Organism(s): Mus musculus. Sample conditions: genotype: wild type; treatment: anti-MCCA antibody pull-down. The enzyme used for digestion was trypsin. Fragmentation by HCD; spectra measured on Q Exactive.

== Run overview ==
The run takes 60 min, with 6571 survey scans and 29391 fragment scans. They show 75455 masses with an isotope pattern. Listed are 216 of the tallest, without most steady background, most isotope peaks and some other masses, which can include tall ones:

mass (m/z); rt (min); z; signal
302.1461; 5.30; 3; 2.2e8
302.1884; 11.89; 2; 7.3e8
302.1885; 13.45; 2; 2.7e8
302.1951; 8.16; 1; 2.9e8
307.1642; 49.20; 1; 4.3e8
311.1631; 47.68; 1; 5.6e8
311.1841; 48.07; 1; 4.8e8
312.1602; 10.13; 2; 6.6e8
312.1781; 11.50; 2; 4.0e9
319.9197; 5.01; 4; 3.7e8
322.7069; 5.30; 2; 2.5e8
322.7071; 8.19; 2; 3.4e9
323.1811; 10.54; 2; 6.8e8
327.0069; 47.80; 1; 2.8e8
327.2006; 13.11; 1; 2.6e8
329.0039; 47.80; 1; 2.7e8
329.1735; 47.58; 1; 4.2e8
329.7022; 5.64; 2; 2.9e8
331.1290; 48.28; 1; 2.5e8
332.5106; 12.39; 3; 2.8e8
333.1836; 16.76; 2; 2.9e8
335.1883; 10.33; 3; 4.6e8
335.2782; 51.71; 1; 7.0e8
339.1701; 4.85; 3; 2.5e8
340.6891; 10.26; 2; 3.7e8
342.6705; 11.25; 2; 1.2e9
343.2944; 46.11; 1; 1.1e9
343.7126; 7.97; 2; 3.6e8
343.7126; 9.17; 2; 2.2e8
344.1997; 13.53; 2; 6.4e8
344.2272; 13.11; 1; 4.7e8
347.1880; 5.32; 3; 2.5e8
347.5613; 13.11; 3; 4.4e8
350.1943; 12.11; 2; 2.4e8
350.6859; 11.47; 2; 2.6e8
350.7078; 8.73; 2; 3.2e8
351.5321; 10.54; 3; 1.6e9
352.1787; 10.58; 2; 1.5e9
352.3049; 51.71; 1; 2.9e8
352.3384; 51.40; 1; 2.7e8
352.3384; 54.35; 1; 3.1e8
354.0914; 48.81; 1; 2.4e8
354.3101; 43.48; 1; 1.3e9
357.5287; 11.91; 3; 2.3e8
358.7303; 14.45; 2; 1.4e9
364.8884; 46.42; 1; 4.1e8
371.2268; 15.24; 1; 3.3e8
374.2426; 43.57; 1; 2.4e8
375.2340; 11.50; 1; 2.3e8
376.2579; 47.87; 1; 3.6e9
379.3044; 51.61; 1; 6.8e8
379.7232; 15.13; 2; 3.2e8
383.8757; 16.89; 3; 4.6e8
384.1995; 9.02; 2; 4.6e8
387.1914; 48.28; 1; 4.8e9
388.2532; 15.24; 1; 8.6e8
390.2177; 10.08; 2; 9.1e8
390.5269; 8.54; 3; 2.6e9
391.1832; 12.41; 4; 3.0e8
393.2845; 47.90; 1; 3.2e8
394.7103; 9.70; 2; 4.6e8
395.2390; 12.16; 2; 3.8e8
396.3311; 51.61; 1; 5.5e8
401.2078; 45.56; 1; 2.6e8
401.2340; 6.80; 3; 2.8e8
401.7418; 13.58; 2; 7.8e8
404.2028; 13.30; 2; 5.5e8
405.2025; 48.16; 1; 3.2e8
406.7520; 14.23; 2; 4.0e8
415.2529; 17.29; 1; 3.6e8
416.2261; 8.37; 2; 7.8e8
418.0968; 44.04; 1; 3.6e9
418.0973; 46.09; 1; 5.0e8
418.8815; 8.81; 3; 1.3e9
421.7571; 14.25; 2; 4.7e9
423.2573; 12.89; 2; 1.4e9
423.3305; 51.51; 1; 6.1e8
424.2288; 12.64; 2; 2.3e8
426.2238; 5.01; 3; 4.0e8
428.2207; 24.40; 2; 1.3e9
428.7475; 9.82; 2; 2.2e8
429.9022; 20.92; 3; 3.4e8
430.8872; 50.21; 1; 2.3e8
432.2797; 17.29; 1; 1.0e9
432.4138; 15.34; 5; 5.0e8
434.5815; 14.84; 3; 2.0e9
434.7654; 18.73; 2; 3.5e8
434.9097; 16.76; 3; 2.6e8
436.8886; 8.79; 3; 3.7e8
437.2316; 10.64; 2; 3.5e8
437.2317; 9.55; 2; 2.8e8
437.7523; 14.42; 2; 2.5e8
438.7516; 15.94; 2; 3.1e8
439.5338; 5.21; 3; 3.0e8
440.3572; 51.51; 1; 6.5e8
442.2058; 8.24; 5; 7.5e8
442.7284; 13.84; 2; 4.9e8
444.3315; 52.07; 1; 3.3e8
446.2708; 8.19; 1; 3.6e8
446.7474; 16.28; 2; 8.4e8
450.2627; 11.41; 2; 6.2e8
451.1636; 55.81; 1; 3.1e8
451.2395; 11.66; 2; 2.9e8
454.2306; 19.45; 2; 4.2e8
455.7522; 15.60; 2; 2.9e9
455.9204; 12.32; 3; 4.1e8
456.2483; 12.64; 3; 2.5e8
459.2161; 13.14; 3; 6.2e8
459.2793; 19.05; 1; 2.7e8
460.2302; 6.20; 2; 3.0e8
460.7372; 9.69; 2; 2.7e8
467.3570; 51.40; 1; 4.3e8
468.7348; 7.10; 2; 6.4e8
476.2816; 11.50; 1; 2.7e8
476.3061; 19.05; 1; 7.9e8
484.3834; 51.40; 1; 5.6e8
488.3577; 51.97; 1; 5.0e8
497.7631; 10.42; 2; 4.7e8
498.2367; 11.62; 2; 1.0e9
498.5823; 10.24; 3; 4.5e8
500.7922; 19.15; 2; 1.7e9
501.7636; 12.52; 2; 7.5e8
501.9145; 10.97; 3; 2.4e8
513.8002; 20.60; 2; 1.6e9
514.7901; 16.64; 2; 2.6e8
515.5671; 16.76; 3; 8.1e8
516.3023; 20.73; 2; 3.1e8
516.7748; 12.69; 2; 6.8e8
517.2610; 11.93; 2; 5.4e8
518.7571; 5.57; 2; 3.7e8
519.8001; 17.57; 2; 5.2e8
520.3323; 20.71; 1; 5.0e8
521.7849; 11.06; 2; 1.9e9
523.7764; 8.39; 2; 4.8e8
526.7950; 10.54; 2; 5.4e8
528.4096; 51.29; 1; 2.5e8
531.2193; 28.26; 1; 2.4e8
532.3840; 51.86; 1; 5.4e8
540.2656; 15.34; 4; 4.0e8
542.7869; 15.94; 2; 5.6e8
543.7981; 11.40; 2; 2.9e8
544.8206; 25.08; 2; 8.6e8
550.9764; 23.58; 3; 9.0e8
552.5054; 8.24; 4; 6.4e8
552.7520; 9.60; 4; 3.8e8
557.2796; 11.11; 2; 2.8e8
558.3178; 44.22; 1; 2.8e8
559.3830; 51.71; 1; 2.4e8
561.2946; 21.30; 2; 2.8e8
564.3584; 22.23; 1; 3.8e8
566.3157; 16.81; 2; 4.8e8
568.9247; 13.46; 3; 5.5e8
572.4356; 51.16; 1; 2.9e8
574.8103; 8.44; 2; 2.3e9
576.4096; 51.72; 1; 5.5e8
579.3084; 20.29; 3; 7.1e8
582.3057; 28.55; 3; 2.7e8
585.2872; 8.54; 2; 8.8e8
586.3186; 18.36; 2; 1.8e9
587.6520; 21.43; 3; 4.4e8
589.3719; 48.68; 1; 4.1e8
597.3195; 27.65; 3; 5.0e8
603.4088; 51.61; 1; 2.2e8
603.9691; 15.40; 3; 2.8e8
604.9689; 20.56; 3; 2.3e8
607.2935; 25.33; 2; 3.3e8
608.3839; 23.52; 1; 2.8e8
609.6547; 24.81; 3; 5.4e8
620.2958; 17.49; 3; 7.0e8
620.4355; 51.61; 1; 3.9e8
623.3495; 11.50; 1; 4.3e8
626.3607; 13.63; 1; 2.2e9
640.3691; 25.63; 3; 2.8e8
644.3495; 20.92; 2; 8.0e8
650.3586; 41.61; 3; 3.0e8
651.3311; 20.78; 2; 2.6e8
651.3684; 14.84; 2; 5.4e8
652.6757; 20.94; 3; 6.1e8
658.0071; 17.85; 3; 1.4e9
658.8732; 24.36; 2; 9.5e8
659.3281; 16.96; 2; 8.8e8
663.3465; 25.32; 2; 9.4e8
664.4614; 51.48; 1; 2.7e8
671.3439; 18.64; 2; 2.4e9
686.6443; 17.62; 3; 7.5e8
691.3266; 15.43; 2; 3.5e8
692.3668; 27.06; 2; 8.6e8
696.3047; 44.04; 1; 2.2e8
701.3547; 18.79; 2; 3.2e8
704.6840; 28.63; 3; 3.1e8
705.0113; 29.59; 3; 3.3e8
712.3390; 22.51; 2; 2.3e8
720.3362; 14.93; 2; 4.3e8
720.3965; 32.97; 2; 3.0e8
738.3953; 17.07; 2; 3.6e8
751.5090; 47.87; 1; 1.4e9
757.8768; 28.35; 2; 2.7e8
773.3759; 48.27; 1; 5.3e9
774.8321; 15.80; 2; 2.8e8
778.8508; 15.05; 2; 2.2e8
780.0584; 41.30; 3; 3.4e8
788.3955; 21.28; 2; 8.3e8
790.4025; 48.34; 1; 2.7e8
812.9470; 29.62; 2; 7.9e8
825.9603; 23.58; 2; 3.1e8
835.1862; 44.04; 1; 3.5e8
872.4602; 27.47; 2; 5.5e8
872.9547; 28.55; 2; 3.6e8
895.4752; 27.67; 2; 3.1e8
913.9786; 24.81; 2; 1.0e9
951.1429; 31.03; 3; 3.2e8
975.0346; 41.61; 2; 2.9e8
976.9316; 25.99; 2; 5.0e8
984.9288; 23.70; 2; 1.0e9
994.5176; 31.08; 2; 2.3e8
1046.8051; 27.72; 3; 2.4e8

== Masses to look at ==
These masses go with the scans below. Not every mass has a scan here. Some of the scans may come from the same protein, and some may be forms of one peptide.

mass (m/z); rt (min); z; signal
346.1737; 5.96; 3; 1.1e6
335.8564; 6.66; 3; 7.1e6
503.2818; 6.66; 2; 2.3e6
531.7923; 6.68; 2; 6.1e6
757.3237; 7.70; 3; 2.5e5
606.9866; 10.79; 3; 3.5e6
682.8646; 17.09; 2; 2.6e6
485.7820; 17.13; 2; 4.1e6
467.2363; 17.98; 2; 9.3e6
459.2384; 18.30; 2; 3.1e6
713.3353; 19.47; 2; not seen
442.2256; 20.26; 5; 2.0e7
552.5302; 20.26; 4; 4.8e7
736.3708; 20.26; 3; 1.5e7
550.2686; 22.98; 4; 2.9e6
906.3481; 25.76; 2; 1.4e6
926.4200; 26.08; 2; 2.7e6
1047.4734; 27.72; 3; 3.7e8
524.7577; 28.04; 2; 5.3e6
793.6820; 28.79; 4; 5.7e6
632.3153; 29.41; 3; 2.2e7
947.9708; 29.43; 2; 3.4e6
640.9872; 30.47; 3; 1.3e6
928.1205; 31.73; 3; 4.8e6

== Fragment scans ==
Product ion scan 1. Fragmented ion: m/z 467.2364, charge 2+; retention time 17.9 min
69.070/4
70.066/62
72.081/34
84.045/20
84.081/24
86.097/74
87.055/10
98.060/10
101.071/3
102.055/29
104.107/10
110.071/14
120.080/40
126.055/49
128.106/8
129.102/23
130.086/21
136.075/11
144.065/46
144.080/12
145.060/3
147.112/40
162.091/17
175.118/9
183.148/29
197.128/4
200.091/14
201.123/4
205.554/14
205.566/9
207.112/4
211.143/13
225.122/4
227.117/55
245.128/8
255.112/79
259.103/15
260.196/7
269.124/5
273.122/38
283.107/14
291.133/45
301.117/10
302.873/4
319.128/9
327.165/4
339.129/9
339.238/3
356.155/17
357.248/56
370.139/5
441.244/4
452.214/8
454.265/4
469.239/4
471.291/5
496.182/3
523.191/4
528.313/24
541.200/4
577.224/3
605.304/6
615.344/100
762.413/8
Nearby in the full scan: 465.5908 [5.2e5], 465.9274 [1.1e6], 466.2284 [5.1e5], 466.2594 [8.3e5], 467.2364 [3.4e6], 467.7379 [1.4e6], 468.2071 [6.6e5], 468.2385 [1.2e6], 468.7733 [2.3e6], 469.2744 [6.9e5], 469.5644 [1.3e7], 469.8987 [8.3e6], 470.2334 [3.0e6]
Peptide call: [Acetyl]-EFSGNPIK
Match confidence: 85%
Other candidates: other (prob. 15%)
Protein: RNA-binding protein FUS (Fus, P56959)
Peak labels: 70.066 = imm P | 84.045 = imm E-H2O | 84.081 = imm K-NH3 | 86.097 = imm L/I | 87.055 = imm N | 102.055 = imm E | 120.080 = imm F | 129.102 = y1-H2O | 130.086 = y1-NH3 | 144.065 = a1 | 145.060 = int SG | 147.112 = y1 | 183.148 = int PI-CO | 211.143 = int PI | 259.103 = int SGN | 260.196 = y2 | 269.124 = int GNP | 291.133 = a2 | 301.117 = b2-H2O | 319.128 = b2 | 339.238 = y3-H2O | 356.155 = int SGNP | 357.248 = y3 | 454.265 = y4-NH3 | 471.291 = y4 | 528.313 = y5 | 577.224 = b5 | 615.344 = y6 | 762.413 = y7

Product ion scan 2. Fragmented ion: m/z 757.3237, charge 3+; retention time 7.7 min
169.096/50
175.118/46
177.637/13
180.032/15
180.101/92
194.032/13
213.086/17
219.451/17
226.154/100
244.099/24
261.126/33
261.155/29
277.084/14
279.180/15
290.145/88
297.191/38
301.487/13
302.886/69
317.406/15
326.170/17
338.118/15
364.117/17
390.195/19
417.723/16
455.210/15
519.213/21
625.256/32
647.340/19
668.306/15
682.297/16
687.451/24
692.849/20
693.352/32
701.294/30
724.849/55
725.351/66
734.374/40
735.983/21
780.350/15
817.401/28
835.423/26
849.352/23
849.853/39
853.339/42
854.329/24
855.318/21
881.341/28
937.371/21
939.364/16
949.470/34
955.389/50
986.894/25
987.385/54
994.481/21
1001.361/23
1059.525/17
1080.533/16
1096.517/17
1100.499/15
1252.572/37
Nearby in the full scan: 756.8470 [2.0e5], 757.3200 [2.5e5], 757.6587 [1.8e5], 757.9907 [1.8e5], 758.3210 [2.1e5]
Peptide call: APKPDGPGGGPGGSHM[Oxidation]GGN[Deamidated]YGDDR
Match confidence: 80%
Other candidates: other (prob. 20%)
Protein: RNA-binding protein FUS (Fus, P56959), if the peptide is right
Peak labels: 169.096 = b2 | 175.118 = y1 | 279.180 = b3-H2O | 290.145 = y2 | 297.191 = b3 | 625.256 = y5 | 701.294 = y22^3 | 849.352 = y19-CH4SO^2 | 849.853 = y19-CH4SO^2 13C | 854.329 = y8 | 881.341 = y19^2 | 955.389 = y21-CH4SO^2 | 987.385 = y21^2 | 1001.361 = y9 | 1252.572 = b15-NH3

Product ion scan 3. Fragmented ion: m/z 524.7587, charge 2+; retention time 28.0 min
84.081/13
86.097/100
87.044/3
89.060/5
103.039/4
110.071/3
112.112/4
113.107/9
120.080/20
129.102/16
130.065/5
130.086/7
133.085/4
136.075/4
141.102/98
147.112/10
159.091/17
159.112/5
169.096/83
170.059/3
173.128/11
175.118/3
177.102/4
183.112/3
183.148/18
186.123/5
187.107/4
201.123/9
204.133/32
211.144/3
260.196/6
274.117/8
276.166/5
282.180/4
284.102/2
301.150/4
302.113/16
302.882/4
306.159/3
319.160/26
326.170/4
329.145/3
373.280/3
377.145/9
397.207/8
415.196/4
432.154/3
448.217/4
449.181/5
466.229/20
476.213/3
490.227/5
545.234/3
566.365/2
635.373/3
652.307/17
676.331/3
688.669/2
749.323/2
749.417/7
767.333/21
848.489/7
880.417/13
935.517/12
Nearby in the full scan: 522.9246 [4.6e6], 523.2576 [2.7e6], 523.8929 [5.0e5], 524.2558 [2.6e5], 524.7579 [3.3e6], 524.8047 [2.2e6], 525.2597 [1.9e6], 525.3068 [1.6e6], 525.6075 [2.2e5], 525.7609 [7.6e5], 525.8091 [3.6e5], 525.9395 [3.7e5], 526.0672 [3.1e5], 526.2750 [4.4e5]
Peptide call: [Delta:H(2)C(2)]-AAIDWFDGK
Match confidence: 85%
Other candidates: other (prob. 15%)
Protein: RNA-binding protein FUS (Fus, P56959)
Peak labels: 84.081 = imm K-NH3 | 86.097 = imm L/I | 120.080 = imm F | 129.102 = y1-H2O | 130.086 = y1-NH3 | 141.102 = a2 | 147.112 = y1 | 159.091 = imm W | 169.096 = b2 | 186.123 = y2-H2O | 187.107 = y2-NH3 | 204.133 = y2 | 274.117 = int DW-CO | 282.180 = b3 | 301.150 = y3-H2O | 302.113 = int DW | 319.160 = y3 | 397.207 = b4 | 415.196 = int IDW | 448.217 = y4-H2O | 449.181 = int DWF | 466.229 = y4 | 652.307 = y5 | 749.323 = y6-H2O | 767.333 = y6 | 880.417 = y7

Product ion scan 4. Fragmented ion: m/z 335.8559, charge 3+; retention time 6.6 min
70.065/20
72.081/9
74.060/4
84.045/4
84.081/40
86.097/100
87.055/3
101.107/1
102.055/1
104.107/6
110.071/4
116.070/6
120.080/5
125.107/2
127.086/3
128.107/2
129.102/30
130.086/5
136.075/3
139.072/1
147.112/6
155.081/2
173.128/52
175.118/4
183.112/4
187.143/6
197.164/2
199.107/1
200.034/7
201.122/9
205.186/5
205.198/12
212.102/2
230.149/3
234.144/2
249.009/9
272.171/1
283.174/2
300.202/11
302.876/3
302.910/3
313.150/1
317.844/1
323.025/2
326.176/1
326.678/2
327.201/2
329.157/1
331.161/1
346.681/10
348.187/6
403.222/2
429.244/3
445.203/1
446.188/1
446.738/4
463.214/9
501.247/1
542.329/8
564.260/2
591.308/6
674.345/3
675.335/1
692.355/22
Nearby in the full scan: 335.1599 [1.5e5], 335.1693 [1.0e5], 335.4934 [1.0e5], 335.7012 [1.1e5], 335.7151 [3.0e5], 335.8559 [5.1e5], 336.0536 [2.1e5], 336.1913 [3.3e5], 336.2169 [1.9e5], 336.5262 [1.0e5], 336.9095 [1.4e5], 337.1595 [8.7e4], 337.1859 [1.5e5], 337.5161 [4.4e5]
Peptide call: LSITKDNSK
Match confidence: 99%
Protein: Immunoglobulin heavy variable 2-5 (Ighv2-5, A0A0A6YY69)
Peak labels: 74.060 = y1^2 | 84.081 = imm K-NH3 | 86.097 = imm L/I | 87.055 = imm N | 101.107 = imm K | 129.102 = y1-H2O | 130.086 = y1-NH3 | 147.112 = y1 | 173.128 = a2 | 183.112 = b2-H2O | 201.122 = b2 | 230.149 = int TK | 234.144 = y2 | 331.161 = y3-NH3 | 346.681 = y6^2 | 348.187 = y3 | 403.222 = y7^2 | 445.203 = y4-H2O | 446.188 = y4-NH3 | 446.738 = y8^2 | 463.214 = y4 | 591.308 = y5 | 674.345 = y6-H2O | 675.335 = y6-NH3 | 692.355 = y6

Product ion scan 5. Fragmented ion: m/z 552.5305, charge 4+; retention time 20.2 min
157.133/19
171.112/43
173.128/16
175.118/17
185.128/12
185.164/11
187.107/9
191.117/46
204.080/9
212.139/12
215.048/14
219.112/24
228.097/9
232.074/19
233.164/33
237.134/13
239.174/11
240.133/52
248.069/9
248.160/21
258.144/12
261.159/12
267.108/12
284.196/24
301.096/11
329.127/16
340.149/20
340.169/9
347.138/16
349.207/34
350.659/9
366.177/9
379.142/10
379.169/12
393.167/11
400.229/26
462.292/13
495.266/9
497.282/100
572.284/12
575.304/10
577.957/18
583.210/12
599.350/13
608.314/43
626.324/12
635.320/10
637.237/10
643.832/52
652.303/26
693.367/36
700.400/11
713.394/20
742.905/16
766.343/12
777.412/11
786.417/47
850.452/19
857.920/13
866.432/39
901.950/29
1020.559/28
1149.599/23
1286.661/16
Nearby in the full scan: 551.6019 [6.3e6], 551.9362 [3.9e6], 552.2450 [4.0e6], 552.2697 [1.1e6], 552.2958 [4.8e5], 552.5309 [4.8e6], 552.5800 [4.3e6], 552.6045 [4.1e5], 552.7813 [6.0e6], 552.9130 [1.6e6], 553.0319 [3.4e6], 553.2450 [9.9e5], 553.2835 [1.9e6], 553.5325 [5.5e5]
Peptide call: GSLFAC[Carbamidomethyl]SVVHEGLHNHLTTK
Match confidence: 99%
Protein: Ig-like domain-containing protein (Q9D8L4)
Peak labels: 171.112 = int GL | 187.107 = int SV | 191.117 = int FA-CO | 204.080 = int AC[Carbamidomethyl]-CO | 219.112 = int FA | 232.074 = int AC[Carbamidomethyl] | 233.164 = int LF-CO | 237.134 = int VH | 240.133 = b3-H2O | 248.069 = int C[Carbamidomethyl]S | 248.160 = y2 | 258.144 = b3 | 261.159 = int LF | 267.108 = int HE | 329.127 = int C[Carbamidomethyl]SV-H2O | 347.138 = int C[Carbamidomethyl]SV | 349.207 = y3 | 366.177 = int VHE | 379.142 = int FAC[Carbamidomethyl] | 462.292 = y4 | 575.304 = y10^2 | 577.957 = y15^3 | 599.350 = y5 | 635.320 = y11-NH3^2 | 643.832 = y11^2 | 693.367 = y12^2 | 713.394 = y6 | 742.905 = y13^2 | 777.412 = y14-H2O^2 | 786.417 = y14^2 | 850.452 = y7 | 857.920 = y15-NH3^2 | 866.432 = y15^2 | 901.950 = y16^2 | 1020.559 = y9 | 1149.599 = y10 | 1286.661 = y11

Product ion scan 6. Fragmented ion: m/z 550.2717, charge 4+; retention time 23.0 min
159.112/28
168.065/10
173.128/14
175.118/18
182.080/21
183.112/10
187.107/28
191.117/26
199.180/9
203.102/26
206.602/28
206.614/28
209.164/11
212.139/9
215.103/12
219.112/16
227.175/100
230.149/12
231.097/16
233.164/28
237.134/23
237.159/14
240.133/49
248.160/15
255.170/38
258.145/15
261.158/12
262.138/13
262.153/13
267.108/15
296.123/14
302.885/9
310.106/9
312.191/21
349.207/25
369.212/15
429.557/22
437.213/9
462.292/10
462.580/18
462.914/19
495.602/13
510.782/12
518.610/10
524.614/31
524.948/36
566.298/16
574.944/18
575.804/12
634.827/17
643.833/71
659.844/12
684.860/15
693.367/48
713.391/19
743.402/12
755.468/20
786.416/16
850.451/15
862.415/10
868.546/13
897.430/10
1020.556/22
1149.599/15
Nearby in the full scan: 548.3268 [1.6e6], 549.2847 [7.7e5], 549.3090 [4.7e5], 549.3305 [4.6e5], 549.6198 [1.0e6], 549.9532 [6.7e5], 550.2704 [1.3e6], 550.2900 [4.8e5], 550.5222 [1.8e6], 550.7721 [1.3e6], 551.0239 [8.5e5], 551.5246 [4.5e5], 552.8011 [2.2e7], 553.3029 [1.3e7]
Against scan 5, this peptide measures about 9.04 Da lighter. Shared peaks include that scan's y4, y6, y7, y9, y10, y11^2, y12^2 and y14^2. Shifted by that mass, divided by the ion's charge: that scan's y15^3 to 574.944, y16^2 to 897.430.
Peptide call: GSLFAC[Trioxidation]SVVHEGLHNHLTTK
Match confidence: 85%
Other candidates: other (prob. 15%)
Protein: Ig-like domain-containing protein (Q9D8L4)
Peak labels: 230.149 = a3 | 240.133 = b3-H2O | 248.160 = y2 | 258.145 = b3 | 349.207 = y3 | 429.557 = y11^3 | 437.213 = int HEGL | 462.292 = y4 | 462.580 = y12^3 | 462.914 = y12^3 13C | 495.602 = y13^3 | 510.782 = y9^2 | 524.614 = y14^3 | 524.948 = y14^3 13C | 566.298 = y10-H2O^2 | 574.944 = y15^3 | 634.827 = y11-H2O^2 | 643.833 = y11^2 | 684.860 = y12-NH3^2 | 693.367 = y12^2 | 713.391 = y6 | 786.416 = y14^2 | 850.451 = y7 | 897.430 = y16^2 | 1020.556 = y9 | 1149.599 = y10

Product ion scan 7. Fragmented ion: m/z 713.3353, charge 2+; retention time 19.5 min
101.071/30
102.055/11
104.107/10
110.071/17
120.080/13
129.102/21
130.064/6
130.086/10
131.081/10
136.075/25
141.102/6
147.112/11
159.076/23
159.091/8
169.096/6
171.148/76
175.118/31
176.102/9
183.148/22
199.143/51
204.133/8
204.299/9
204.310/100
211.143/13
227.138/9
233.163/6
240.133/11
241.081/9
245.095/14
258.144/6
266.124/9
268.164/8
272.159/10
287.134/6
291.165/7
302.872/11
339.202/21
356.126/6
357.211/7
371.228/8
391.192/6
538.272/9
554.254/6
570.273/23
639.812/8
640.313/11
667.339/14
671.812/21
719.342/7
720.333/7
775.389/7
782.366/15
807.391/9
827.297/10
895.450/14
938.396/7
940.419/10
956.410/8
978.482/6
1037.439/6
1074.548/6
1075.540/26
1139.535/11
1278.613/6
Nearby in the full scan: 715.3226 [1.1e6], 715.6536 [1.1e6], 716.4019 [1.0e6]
Peptide call: TGQPM[Oxidation]IN[Deamidated]LYTDR
Match confidence: 95%
Protein: RNA-binding protein FUS (Fus, P56959)
Peak labels: 101.071 = imm Q | 131.081 = a2 | 136.075 = imm Y | 159.076 = b2 | 175.118 = y1 | 287.134 = b3 | 391.192 = y3 | 538.272 = y9-CH4SO^2 | 554.254 = y4 | 570.273 = y9^2 | 667.339 = y5 | 782.366 = y6 | 895.450 = y7 | 978.482 = y8-CH4SO | 1075.540 = y9-CH4SO | 1139.535 = y9

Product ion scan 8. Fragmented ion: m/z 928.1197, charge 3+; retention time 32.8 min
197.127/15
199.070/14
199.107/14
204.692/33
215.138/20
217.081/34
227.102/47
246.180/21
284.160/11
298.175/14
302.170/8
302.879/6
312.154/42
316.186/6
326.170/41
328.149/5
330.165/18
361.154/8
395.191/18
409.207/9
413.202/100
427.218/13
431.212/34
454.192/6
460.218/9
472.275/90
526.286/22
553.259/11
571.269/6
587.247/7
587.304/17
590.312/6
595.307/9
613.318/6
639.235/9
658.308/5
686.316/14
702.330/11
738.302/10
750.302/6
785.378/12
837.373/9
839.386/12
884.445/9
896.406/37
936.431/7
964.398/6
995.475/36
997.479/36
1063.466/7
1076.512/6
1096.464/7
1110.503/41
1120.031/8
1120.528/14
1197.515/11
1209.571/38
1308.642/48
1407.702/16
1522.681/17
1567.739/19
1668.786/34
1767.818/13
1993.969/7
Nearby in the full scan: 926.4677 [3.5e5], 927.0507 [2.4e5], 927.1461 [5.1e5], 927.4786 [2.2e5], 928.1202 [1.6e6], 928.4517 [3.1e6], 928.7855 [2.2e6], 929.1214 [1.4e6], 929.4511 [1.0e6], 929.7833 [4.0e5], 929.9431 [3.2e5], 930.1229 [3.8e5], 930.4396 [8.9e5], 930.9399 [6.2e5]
Peptide call: TVTQ[Deamidated]LVAEDGSRVYVVGTAHFSDDSK
Match confidence: 45%
Other candidates: other (prob. 55%)
Protein: TraB domain-containing protein (Trabd, Q99JY4), if the peptide is right
Peak labels: 284.160 = b3-H2O | 302.170 = b3 | 413.202 = b4-H2O | 431.212 = b4 | 526.286 = b5-H2O | 884.445 = y16^2 | 997.479 = b10-H2O | 1120.031 = y21^2 | 1120.528 = y21^2 13C

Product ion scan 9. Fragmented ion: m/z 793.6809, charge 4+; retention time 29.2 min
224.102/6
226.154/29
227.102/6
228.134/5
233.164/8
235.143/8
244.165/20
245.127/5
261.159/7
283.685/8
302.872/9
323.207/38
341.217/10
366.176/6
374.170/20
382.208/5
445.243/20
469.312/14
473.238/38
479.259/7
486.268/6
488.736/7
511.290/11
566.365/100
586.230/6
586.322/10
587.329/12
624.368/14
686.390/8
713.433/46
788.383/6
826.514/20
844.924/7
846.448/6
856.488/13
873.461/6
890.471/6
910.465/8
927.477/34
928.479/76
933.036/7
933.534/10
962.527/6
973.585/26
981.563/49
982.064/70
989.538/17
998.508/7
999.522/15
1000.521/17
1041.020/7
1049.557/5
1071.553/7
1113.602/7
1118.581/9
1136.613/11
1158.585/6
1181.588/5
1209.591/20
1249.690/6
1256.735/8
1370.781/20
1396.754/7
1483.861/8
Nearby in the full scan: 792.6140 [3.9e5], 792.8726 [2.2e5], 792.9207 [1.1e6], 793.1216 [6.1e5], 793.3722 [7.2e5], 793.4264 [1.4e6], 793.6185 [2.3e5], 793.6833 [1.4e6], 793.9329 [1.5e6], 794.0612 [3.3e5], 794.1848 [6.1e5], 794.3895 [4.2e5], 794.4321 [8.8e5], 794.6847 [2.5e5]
Peptide call: IPKPSTPPGSSC[Carbamidomethyl]PPGNILGGPSVFIFPPKPK at M+1
Match confidence: 80%
Other candidates: IPKPSTPPGSSC[Carbamidomethyl]PPGN[Deamidated]ILGGPSVFIFPPKPK (prob. 10%)
Protein: Ig gamma-3 chain C region (P03987)
Peak labels for the leading candidate: 226.154 = y2-H2O | 228.134 = int LGG | 244.165 = y2 | 283.685 = y5^2 | 323.207 = int PKP | 341.217 = int NIL | 366.176 = int PPGN | 382.208 = int PGNI | 469.312 = y4 | 479.259 = int PPGNI | 511.290 = int PKPST | 566.365 = y5 | 586.230 = int PPGSSC[Carbamidomethyl] | 624.368 = b6 | 713.433 = y6 | 826.514 = y7 | 933.036 = y18^2 | 933.534 = y18^2 13C | 962.527 = b10 | 973.585 = y8 | 981.563 = y19^2 | 982.064 = y19^2 13C | 1041.020 = b22-H2O^2 | 1049.557 = b11 | 1181.588 = a12 | 1209.591 = b12 | 1256.735 = y11 | 1370.781 = y13 | 1483.861 = y14

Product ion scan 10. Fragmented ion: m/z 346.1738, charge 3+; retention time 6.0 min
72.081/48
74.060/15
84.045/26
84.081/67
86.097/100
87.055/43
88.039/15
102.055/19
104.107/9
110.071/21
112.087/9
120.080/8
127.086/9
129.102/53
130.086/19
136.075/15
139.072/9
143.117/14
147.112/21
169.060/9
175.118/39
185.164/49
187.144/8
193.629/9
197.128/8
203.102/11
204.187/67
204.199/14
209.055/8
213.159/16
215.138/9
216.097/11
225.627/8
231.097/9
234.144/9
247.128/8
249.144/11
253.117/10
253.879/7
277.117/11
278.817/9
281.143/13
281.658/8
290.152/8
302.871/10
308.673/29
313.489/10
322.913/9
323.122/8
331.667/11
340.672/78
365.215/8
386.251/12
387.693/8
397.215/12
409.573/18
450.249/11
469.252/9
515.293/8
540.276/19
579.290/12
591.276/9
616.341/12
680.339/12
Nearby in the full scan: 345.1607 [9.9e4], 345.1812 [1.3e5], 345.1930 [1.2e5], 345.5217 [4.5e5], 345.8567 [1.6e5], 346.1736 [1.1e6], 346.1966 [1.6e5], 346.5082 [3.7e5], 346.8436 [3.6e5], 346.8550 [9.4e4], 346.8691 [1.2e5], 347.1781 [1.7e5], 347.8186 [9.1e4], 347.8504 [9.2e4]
Peptide call: NELTEM[Oxidation]KR
Match confidence: 95%
Protein: Keratin, type I cytoskeletal 25 (Krt25, Q8VCW2) (or a close relative), a common contaminant
Peak labels: 74.060 = imm T | 84.045 = imm E-H2O | 84.081 = imm K-NH3 | 86.097 = imm L/I | 87.055 = a1 | 102.055 = imm E | 112.087 = imm R-NH3 | 175.118 = y1 | 193.629 = y3-CH4SO^2 | 216.097 = a2 | 225.627 = y3^2 | 281.143 = y4-H2O^2 | 290.152 = y4^2 | 308.673 = y5-CH4SO^2 | 331.667 = y5-H2O^2 | 340.672 = y5^2 | 365.215 = y6-CH4SO^2 | 386.251 = y3-CH4SO | 397.215 = y6^2 | 450.249 = y3 | 515.293 = y4-CH4SO | 579.290 = y4 | 616.341 = y5-CH4SO | 680.339 = y5

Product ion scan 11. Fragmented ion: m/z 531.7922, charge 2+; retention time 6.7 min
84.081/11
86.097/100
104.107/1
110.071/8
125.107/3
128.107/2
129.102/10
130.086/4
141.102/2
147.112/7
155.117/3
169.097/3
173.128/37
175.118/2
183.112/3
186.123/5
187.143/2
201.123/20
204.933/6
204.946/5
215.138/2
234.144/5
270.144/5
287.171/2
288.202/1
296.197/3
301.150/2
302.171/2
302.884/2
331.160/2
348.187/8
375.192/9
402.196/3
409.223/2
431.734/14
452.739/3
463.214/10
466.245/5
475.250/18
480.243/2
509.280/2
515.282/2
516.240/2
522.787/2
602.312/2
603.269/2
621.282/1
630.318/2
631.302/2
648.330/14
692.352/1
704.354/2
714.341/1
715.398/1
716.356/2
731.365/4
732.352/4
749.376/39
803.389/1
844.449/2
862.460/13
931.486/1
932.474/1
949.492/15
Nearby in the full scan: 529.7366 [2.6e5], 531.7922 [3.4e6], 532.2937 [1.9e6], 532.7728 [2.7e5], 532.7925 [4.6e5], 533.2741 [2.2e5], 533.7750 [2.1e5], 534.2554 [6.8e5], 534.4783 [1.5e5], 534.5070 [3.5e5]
Compared with scan 4, the neutral mass is about 57.02 Da heavier. Shared peaks include that scan's b2, y1, y2, y3 and y4. Shifted by that mass, divided by the ion's charge: scan 4's y5 to 648.330, y6 to 749.376, y6^2 to 375.192, y7^2 to 431.734, y8^2 to 475.250.
Peptide call: LSITK[Carbamidomethyl]DNSK
Match confidence: 75%
Other candidates: other (prob. 25%)
Protein: Immunoglobulin heavy variable 2-5 (Ighv2-5, A0A0A6YY69), if the peptide is right
Peak labels: 84.081 = imm K-NH3 | 86.097 = imm L/I | 129.102 = y1-H2O | 130.086 = y1-NH3 | 147.112 = y1 | 173.128 = a2 | 183.112 = b2-H2O | 187.143 = int IT-CO | 201.123 = b2 | 215.138 = int IT | 234.144 = y2 | 287.171 = int TK[Carbamidomethyl] | 296.197 = b3-H2O | 301.150 = int K[Carbamidomethyl]D | 302.171 = int SIT | 331.160 = y3-NH3 | 348.187 = y3 | 375.192 = y6^2 | 402.196 = int TK[Carbamidomethyl]D | 431.734 = y7^2 | 463.214 = y4 | 466.245 = y8-H2O^2 | 475.250 = y8^2 | 515.282 = int ITK[Carbamidomethyl]D | 516.240 = int TK[Carbamidomethyl]DN | 522.787 = precursor-H2O^2 | 630.318 = y5-H2O | 631.302 = y5-NH3 | 648.330 = y5 | 715.398 = b6 | 731.365 = y6-H2O | 732.352 = y6-NH3 | 749.376 = y6 | 844.449 = y7-H2O | 862.460 = y7 | 931.486 = y8-H2O | 932.474 = y8-NH3 | 949.492 = y8

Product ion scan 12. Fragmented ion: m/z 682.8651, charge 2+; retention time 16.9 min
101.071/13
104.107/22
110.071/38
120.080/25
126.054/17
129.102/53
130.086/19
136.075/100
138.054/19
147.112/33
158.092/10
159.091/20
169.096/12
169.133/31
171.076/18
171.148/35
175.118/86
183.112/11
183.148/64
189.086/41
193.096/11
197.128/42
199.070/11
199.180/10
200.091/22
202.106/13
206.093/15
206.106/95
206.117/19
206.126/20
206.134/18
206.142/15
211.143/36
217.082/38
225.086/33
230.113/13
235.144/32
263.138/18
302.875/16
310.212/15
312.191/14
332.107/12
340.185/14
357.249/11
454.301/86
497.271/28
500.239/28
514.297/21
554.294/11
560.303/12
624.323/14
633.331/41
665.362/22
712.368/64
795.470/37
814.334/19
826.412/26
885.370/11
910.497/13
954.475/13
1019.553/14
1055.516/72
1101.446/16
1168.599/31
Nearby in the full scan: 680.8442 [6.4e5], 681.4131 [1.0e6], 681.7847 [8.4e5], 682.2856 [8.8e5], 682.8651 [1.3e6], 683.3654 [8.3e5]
Peptide call: none found

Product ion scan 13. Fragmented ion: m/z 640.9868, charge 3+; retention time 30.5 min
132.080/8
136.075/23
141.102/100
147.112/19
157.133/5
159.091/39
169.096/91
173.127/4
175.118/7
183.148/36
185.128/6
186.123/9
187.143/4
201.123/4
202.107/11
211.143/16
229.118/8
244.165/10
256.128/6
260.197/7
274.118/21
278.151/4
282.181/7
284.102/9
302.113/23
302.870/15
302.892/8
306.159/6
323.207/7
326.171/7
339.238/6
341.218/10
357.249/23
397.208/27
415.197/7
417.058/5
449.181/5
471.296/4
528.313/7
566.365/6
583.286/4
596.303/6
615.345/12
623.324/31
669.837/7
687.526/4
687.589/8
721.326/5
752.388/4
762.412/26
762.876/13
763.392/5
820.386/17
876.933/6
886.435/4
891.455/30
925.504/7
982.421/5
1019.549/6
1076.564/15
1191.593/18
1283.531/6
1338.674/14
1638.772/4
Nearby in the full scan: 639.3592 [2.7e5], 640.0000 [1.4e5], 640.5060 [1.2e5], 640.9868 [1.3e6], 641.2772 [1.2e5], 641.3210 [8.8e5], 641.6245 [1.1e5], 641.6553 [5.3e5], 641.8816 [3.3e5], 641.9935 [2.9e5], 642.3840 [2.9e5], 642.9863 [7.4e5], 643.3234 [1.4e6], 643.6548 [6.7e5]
Compared with scan 3, this peptide measures about 872.44 Da heavier. The peaks in common include that scan's b2, b3, b4 and y1. Shifted by that mass: scan 3's y2 to 1076.564 (y10 here), y3 to 1191.593 (y11 here), y4 to 1338.674 (y12 here).
Peptide call: [Delta:H(2)C(2)]-AAIDWFDGKEFSGNPIK
Match confidence: 85%
Other candidates: other (prob. 15%)
Protein: RNA-binding protein FUS (Fus, P56959)
Peak labels: 141.102 = a2 | 147.112 = y1 | 157.133 = int AI-CO | 159.091 = imm W | 169.096 = b2 | 183.148 = int PI-CO | 185.128 = int AI | 186.123 = int GK | 201.123 = int ID-CO | 211.143 = int PI | 229.118 = int ID | 260.197 = y2 | 274.118 = int DW-CO | 282.181 = b3 | 302.113 = int DW | 339.238 = y3-H2O | 357.249 = y3 | 397.208 = b4 | 415.197 = int IDW | 449.181 = int DWF | 471.296 = y4 | 528.313 = y5 | 583.286 = b5 | 596.303 = y11^2 | 615.345 = y6 | 669.837 = y12^2 | 762.412 = y7 | 762.876 = y13^2 | 820.386 = y14^2 | 876.933 = y15^2 | 891.455 = y8 | 1019.549 = y9 | 1076.564 = y10 | 1191.593 = y11 | 1338.674 = y12

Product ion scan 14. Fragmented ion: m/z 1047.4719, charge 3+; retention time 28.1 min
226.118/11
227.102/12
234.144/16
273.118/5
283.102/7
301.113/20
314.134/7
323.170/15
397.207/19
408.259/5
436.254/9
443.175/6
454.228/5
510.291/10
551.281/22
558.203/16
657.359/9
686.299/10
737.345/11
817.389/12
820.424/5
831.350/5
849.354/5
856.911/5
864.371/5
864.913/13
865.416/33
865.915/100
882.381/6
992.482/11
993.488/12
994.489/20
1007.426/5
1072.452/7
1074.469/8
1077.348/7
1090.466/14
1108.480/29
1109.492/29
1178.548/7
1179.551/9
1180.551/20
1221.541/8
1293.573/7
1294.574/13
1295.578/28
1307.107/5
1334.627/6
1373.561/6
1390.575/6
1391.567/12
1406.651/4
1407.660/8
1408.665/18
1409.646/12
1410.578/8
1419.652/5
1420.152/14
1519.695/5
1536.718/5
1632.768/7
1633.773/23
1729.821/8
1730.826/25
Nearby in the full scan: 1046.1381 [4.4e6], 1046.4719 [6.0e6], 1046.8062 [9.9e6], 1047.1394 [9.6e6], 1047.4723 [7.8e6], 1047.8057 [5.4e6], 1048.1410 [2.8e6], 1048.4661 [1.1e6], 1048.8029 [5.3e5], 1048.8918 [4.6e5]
Peptide call: MNGQPQENYK[Methyl]NTPPTMDTDGSYFLYSK
Match confidence: 30%
Other candidates: MNGQPQE[Methyl]NYKNTPPTMDTDGSYFLYSK (prob. 5%); other (prob. 65%)
Peak labels for the leading candidate: 234.144 = y2 | 397.207 = y3 | 454.228 = y7^2 | 510.291 = y4 | 657.359 = y5 | 820.424 = y6 | 1108.480 = b20-H2O^2 | 1178.548 = y20^2 | 1180.551 = y10 | 1295.578 = y11 | 1307.107 = y22^2

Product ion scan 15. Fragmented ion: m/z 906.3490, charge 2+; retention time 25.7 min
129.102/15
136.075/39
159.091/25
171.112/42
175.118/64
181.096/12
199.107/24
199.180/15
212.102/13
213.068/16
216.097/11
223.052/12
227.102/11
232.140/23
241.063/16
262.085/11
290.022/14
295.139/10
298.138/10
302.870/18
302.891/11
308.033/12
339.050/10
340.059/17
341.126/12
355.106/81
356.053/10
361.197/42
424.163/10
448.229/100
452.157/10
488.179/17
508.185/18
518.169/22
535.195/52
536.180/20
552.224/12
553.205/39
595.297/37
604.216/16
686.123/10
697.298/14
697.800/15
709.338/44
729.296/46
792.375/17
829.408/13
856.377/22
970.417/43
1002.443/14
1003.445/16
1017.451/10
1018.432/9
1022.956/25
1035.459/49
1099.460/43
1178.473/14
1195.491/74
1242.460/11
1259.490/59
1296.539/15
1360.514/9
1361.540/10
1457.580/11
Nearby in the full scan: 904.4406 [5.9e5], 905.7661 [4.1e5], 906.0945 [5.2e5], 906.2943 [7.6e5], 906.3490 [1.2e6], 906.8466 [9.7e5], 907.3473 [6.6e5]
Peptide call: C[Pyro-carbamidomethyl]PNPTC[Carbamidomethyl]ENM[Oxidation]NFSWR
Match confidence: 75%
Other candidates: other (prob. 25%)
Protein: RNA-binding protein FUS (Fus, P56959), if the peptide is right
Peak labels: 159.091 = imm W | 171.112 = int PT-CO | 175.118 = y1 | 181.096 = int PT-H2O | 199.107 = int PT | 212.102 = int PN | 213.068 = a2 | 223.052 = b2-H2O | 241.063 = b2 | 262.085 = int TC[Carbamidomethyl] | 355.106 = b3 | 361.197 = y2 | 424.163 = a4 | 448.229 = y3 | 452.157 = b4 | 488.179 = int PTC[Carbamidomethyl]E | 535.195 = b5-H2O | 536.180 = b5-NH3 | 553.205 = b5 | 595.297 = y4 | 697.298 = y11-CH4SO^2 | 697.800 = y11-CH4SO^2 13C | 709.338 = y5 | 729.296 = y11^2 | 792.375 = y6-CH4SO | 856.377 = y6 | 970.417 = y7 | 1035.459 = y8-CH4SO | 1099.460 = y8 | 1195.491 = y9-CH4SO | 1242.460 = y9-NH3 | 1259.490 = y9 | 1296.539 = y10-CH4SO | 1457.580 = y11

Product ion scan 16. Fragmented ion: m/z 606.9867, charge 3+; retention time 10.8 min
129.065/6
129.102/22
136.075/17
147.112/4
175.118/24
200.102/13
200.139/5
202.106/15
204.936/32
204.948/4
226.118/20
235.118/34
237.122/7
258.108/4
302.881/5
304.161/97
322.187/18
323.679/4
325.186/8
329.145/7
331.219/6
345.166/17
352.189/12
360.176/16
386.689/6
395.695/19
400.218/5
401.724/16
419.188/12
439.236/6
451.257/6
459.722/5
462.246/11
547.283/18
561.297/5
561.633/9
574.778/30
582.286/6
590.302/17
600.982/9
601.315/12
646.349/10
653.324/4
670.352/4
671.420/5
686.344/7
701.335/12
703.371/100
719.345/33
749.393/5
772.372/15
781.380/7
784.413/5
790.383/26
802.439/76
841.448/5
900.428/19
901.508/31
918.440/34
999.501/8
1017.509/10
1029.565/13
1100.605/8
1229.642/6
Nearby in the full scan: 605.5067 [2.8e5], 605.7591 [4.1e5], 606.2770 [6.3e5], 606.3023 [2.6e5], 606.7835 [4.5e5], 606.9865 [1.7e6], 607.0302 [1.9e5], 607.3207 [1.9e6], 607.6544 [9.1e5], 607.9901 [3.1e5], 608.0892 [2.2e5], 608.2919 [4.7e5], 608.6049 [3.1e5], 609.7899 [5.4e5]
Peptide call: HPQVQEAQVVGVKDER
Match confidence: 99%
Protein: Medium-chain acyl-CoA ligase ACSF2, mitochondrial (Acsf2, Q8VCW8)
Peak labels: 175.118 = y1 | 200.102 = int AQ | 226.118 = int PQ | 235.118 = b2 | 258.108 = int QE | 304.161 = y2 | 323.679 = y5^2 | 325.186 = int PQV | 329.145 = int QEA | 345.166 = b3-H2O | 352.189 = y6^2 | 360.176 = b6^2 | 386.689 = b7-H2O^2 | 395.695 = b7^2 | 400.218 = int GVKD | 401.724 = y7^2 | 419.188 = y3 | 451.257 = y8^2 | 459.722 = b8^2 | 462.246 = b4 | 547.283 = y4 | 561.297 = y15^3 | 561.633 = y15^3 13C | 582.286 = int PQVQE | 590.302 = b5 | 600.982 = precursor-H2O^3 | 601.315 = precursor-NH3^3 | 646.349 = y5 | 653.324 = int PQVQEA | 670.352 = y12-H2O^2 | 686.344 = y6-NH3 | 701.335 = b6-H2O | 703.371 = y6 | 719.345 = b6 | 749.393 = b14-H2O^2 | 772.372 = b7-H2O | 790.383 = b7 | 802.439 = y7 | 841.448 = y15^2 | 900.428 = b8-H2O | 901.508 = y8 | 918.440 = b8 | 999.501 = b9-H2O | 1017.509 = b9 | 1029.565 = y9 | 1100.605 = y10 | 1229.642 = y11

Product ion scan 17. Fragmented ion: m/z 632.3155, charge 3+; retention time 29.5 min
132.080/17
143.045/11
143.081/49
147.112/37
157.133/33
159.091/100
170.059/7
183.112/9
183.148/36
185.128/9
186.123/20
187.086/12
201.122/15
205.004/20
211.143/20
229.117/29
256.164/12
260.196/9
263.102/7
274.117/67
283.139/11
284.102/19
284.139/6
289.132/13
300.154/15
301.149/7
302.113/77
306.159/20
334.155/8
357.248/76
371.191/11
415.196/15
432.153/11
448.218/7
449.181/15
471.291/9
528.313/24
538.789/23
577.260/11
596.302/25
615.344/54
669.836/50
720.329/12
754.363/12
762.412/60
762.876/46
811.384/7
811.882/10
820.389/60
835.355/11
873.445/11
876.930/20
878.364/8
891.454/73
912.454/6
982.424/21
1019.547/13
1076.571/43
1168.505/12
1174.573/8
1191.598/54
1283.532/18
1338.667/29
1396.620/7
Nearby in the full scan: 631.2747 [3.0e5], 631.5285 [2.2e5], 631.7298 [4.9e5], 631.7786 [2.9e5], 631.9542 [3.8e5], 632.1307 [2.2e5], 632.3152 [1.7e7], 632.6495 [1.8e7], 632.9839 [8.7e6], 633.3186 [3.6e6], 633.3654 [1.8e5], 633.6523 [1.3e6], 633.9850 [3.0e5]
Relative to scan 13, the neutral mass is about 26.01 Da lighter. Shared peaks include scan 13's y10, y11, y11^2, y12, y12^2, y13^2, y14^2 and y15^2. Shifted by that mass: that scan's b2 to 143.081, b3 to 256.164, b4 to 371.191.
Peptide call: AAIDWFDGKEFSGNPIK
Match confidence: 99%
Protein: RNA-binding protein FUS (Fus, P56959)
Peak labels: 143.081 = b2 | 147.112 = y1 | 157.133 = int AI-CO | 159.091 = imm W | 183.148 = int PI-CO | 185.128 = int AI | 186.123 = int GK | 201.122 = int ID-CO | 211.143 = int PI | 229.117 = int ID | 256.164 = b3 | 260.196 = y2 | 263.102 = int FD | 274.117 = int DW-CO | 300.154 = int AID | 301.149 = int DGK | 302.113 = int DW | 306.159 = int WF-CO | 334.155 = int WF | 357.248 = y3 | 371.191 = b4 | 415.196 = int IDW | 448.218 = int FDGK | 449.181 = int DWF | 471.291 = y4 | 528.313 = y5 | 538.789 = y10^2 | 596.302 = y11^2 | 615.344 = y6 | 669.836 = y12^2 | 754.363 = y13-NH3^2 | 762.412 = y7 | 762.876 = y13^2 | 811.384 = y14-H2O^2 | 811.882 = y14-NH3^2 | 820.389 = y14^2 | 873.445 = y8-H2O | 876.930 = y15^2 | 891.454 = y8 | 912.454 = y16^2 | 1019.547 = y9 | 1076.571 = y10 | 1174.573 = y11-NH3 | 1191.598 = y11 | 1338.667 = y12

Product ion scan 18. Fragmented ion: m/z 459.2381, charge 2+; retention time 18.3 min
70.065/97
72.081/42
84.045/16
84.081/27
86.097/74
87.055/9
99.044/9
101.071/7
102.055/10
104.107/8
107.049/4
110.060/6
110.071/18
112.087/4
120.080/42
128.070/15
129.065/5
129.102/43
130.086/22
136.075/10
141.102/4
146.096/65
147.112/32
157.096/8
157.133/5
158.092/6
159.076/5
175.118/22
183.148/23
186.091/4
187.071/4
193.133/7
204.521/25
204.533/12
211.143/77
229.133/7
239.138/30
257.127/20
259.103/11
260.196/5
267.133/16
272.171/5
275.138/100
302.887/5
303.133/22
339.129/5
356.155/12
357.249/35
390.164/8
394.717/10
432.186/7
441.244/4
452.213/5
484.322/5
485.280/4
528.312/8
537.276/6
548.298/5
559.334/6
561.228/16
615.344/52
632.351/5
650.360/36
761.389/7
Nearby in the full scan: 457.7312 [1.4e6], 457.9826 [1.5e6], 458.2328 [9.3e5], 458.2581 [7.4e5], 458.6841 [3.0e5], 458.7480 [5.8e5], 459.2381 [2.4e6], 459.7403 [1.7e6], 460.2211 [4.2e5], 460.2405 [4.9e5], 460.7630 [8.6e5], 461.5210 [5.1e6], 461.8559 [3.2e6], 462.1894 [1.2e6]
Compared with scan 13, this peptide measures about 1003.48 Da lighter. Recurring here: scan 13's y1, y2, y3, y5 and y6.
Peptide call: [Delta:H(2)C(2)]-EFSGNPIK
Match confidence: 75%
Other candidates: other (prob. 25%)
Protein: RNA-binding protein FUS (Fus, P56959), if the peptide is right
Peak labels: 70.065 = imm P | 84.045 = imm E-H2O | 84.081 = imm K-NH3 | 86.097 = imm L/I | 87.055 = imm N | 102.055 = imm E | 120.080 = imm F | 128.070 = a1 | 129.102 = y1-H2O | 130.086 = y1-NH3 | 147.112 = y1 | 183.148 = int PI-CO | 211.143 = int PI | 259.103 = int SGN | 260.196 = y2 | 275.138 = a2 | 303.133 = b2 | 356.155 = int SGNP | 357.249 = y3 | 390.164 = b3 | 528.312 = y5 | 561.228 = b5 | 615.344 = y6

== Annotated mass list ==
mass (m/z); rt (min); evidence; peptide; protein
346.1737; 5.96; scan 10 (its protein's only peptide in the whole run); NELTEM[Oxidation]KR; Krt25 (or a close relative), a contaminant (rests on one peptide)
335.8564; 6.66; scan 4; LSITKDNSK; Ighv2-5
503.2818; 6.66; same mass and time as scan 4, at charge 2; LSITKDNSK; Ighv2-5
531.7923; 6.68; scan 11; LSITK[Carbamidomethyl]DNSK (uncertain); Ighv2-5, if the peptide is right
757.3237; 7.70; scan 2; APKPDGPGGGPGGSHM[Oxidation]GGN[Deamidated]YGDDR (uncertain); Fus, if the peptide is right
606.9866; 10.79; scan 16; HPQVQEAQVVGVKDER; Acsf2
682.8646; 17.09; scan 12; unassigned; -
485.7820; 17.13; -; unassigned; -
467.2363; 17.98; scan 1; [Acetyl]-EFSGNPIK; Fus
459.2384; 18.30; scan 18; [Delta:H(2)C(2)]-EFSGNPIK (uncertain); Fus, if the peptide is right
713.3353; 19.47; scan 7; TGQPM[Oxidation]IN[Deamidated]LYTDR; Fus
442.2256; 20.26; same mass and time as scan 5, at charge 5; GSLFAC[Carbamidomethyl]SVVHEGLHNHLTTK; Ig-like domain-containing protein (Q9D8L4)
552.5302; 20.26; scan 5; GSLFAC[Carbamidomethyl]SVVHEGLHNHLTTK; Ig-like domain-containing protein (Q9D8L4)
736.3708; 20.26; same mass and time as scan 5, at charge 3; GSLFAC[Carbamidomethyl]SVVHEGLHNHLTTK; Ig-like domain-containing protein (Q9D8L4)
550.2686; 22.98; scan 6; GSLFAC[Trioxidation]SVVHEGLHNHLTTK; Ig-like domain-containing protein (Q9D8L4)
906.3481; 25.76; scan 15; C[Pyro-carbamidomethyl]PNPTC[Carbamidomethyl]ENM[Oxidation]NFSWR (uncertain); Fus, if the peptide is right
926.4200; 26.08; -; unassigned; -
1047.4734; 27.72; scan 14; MNGQPQENYK[Methyl]NTPPTMDTDGSYFLYSK (only a guess); -
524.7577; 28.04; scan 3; [Delta:H(2)C(2)]-AAIDWFDGK; Fus
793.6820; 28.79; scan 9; IPKPSTPPGSSC[Carbamidomethyl]PPGNILGGPSVFIFPPKPK at M+1 (uncertain); Ig gamma-3 chain C region (P03987)
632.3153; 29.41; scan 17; AAIDWFDGKEFSGNPIK; Fus
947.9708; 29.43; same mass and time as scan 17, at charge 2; AAIDWFDGKEFSGNPIK; Fus
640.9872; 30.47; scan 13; [Delta:H(2)C(2)]-AAIDWFDGKEFSGNPIK; Fus
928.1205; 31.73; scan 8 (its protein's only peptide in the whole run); TVTQ[Deamidated]LVAEDGSRVYVVGTAHFSDDSK (only a guess); Trabd, if the peptide is right (rests on one peptide)

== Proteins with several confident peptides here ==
- Scans 1, 3, 7, 13 and 17: 4 peptides of RNA-binding protein FUS (Fus, P56959). These scans cover residues 310-321 and 342-358 of its 518 residues. Scans 2, 15 and 18 may belong here too.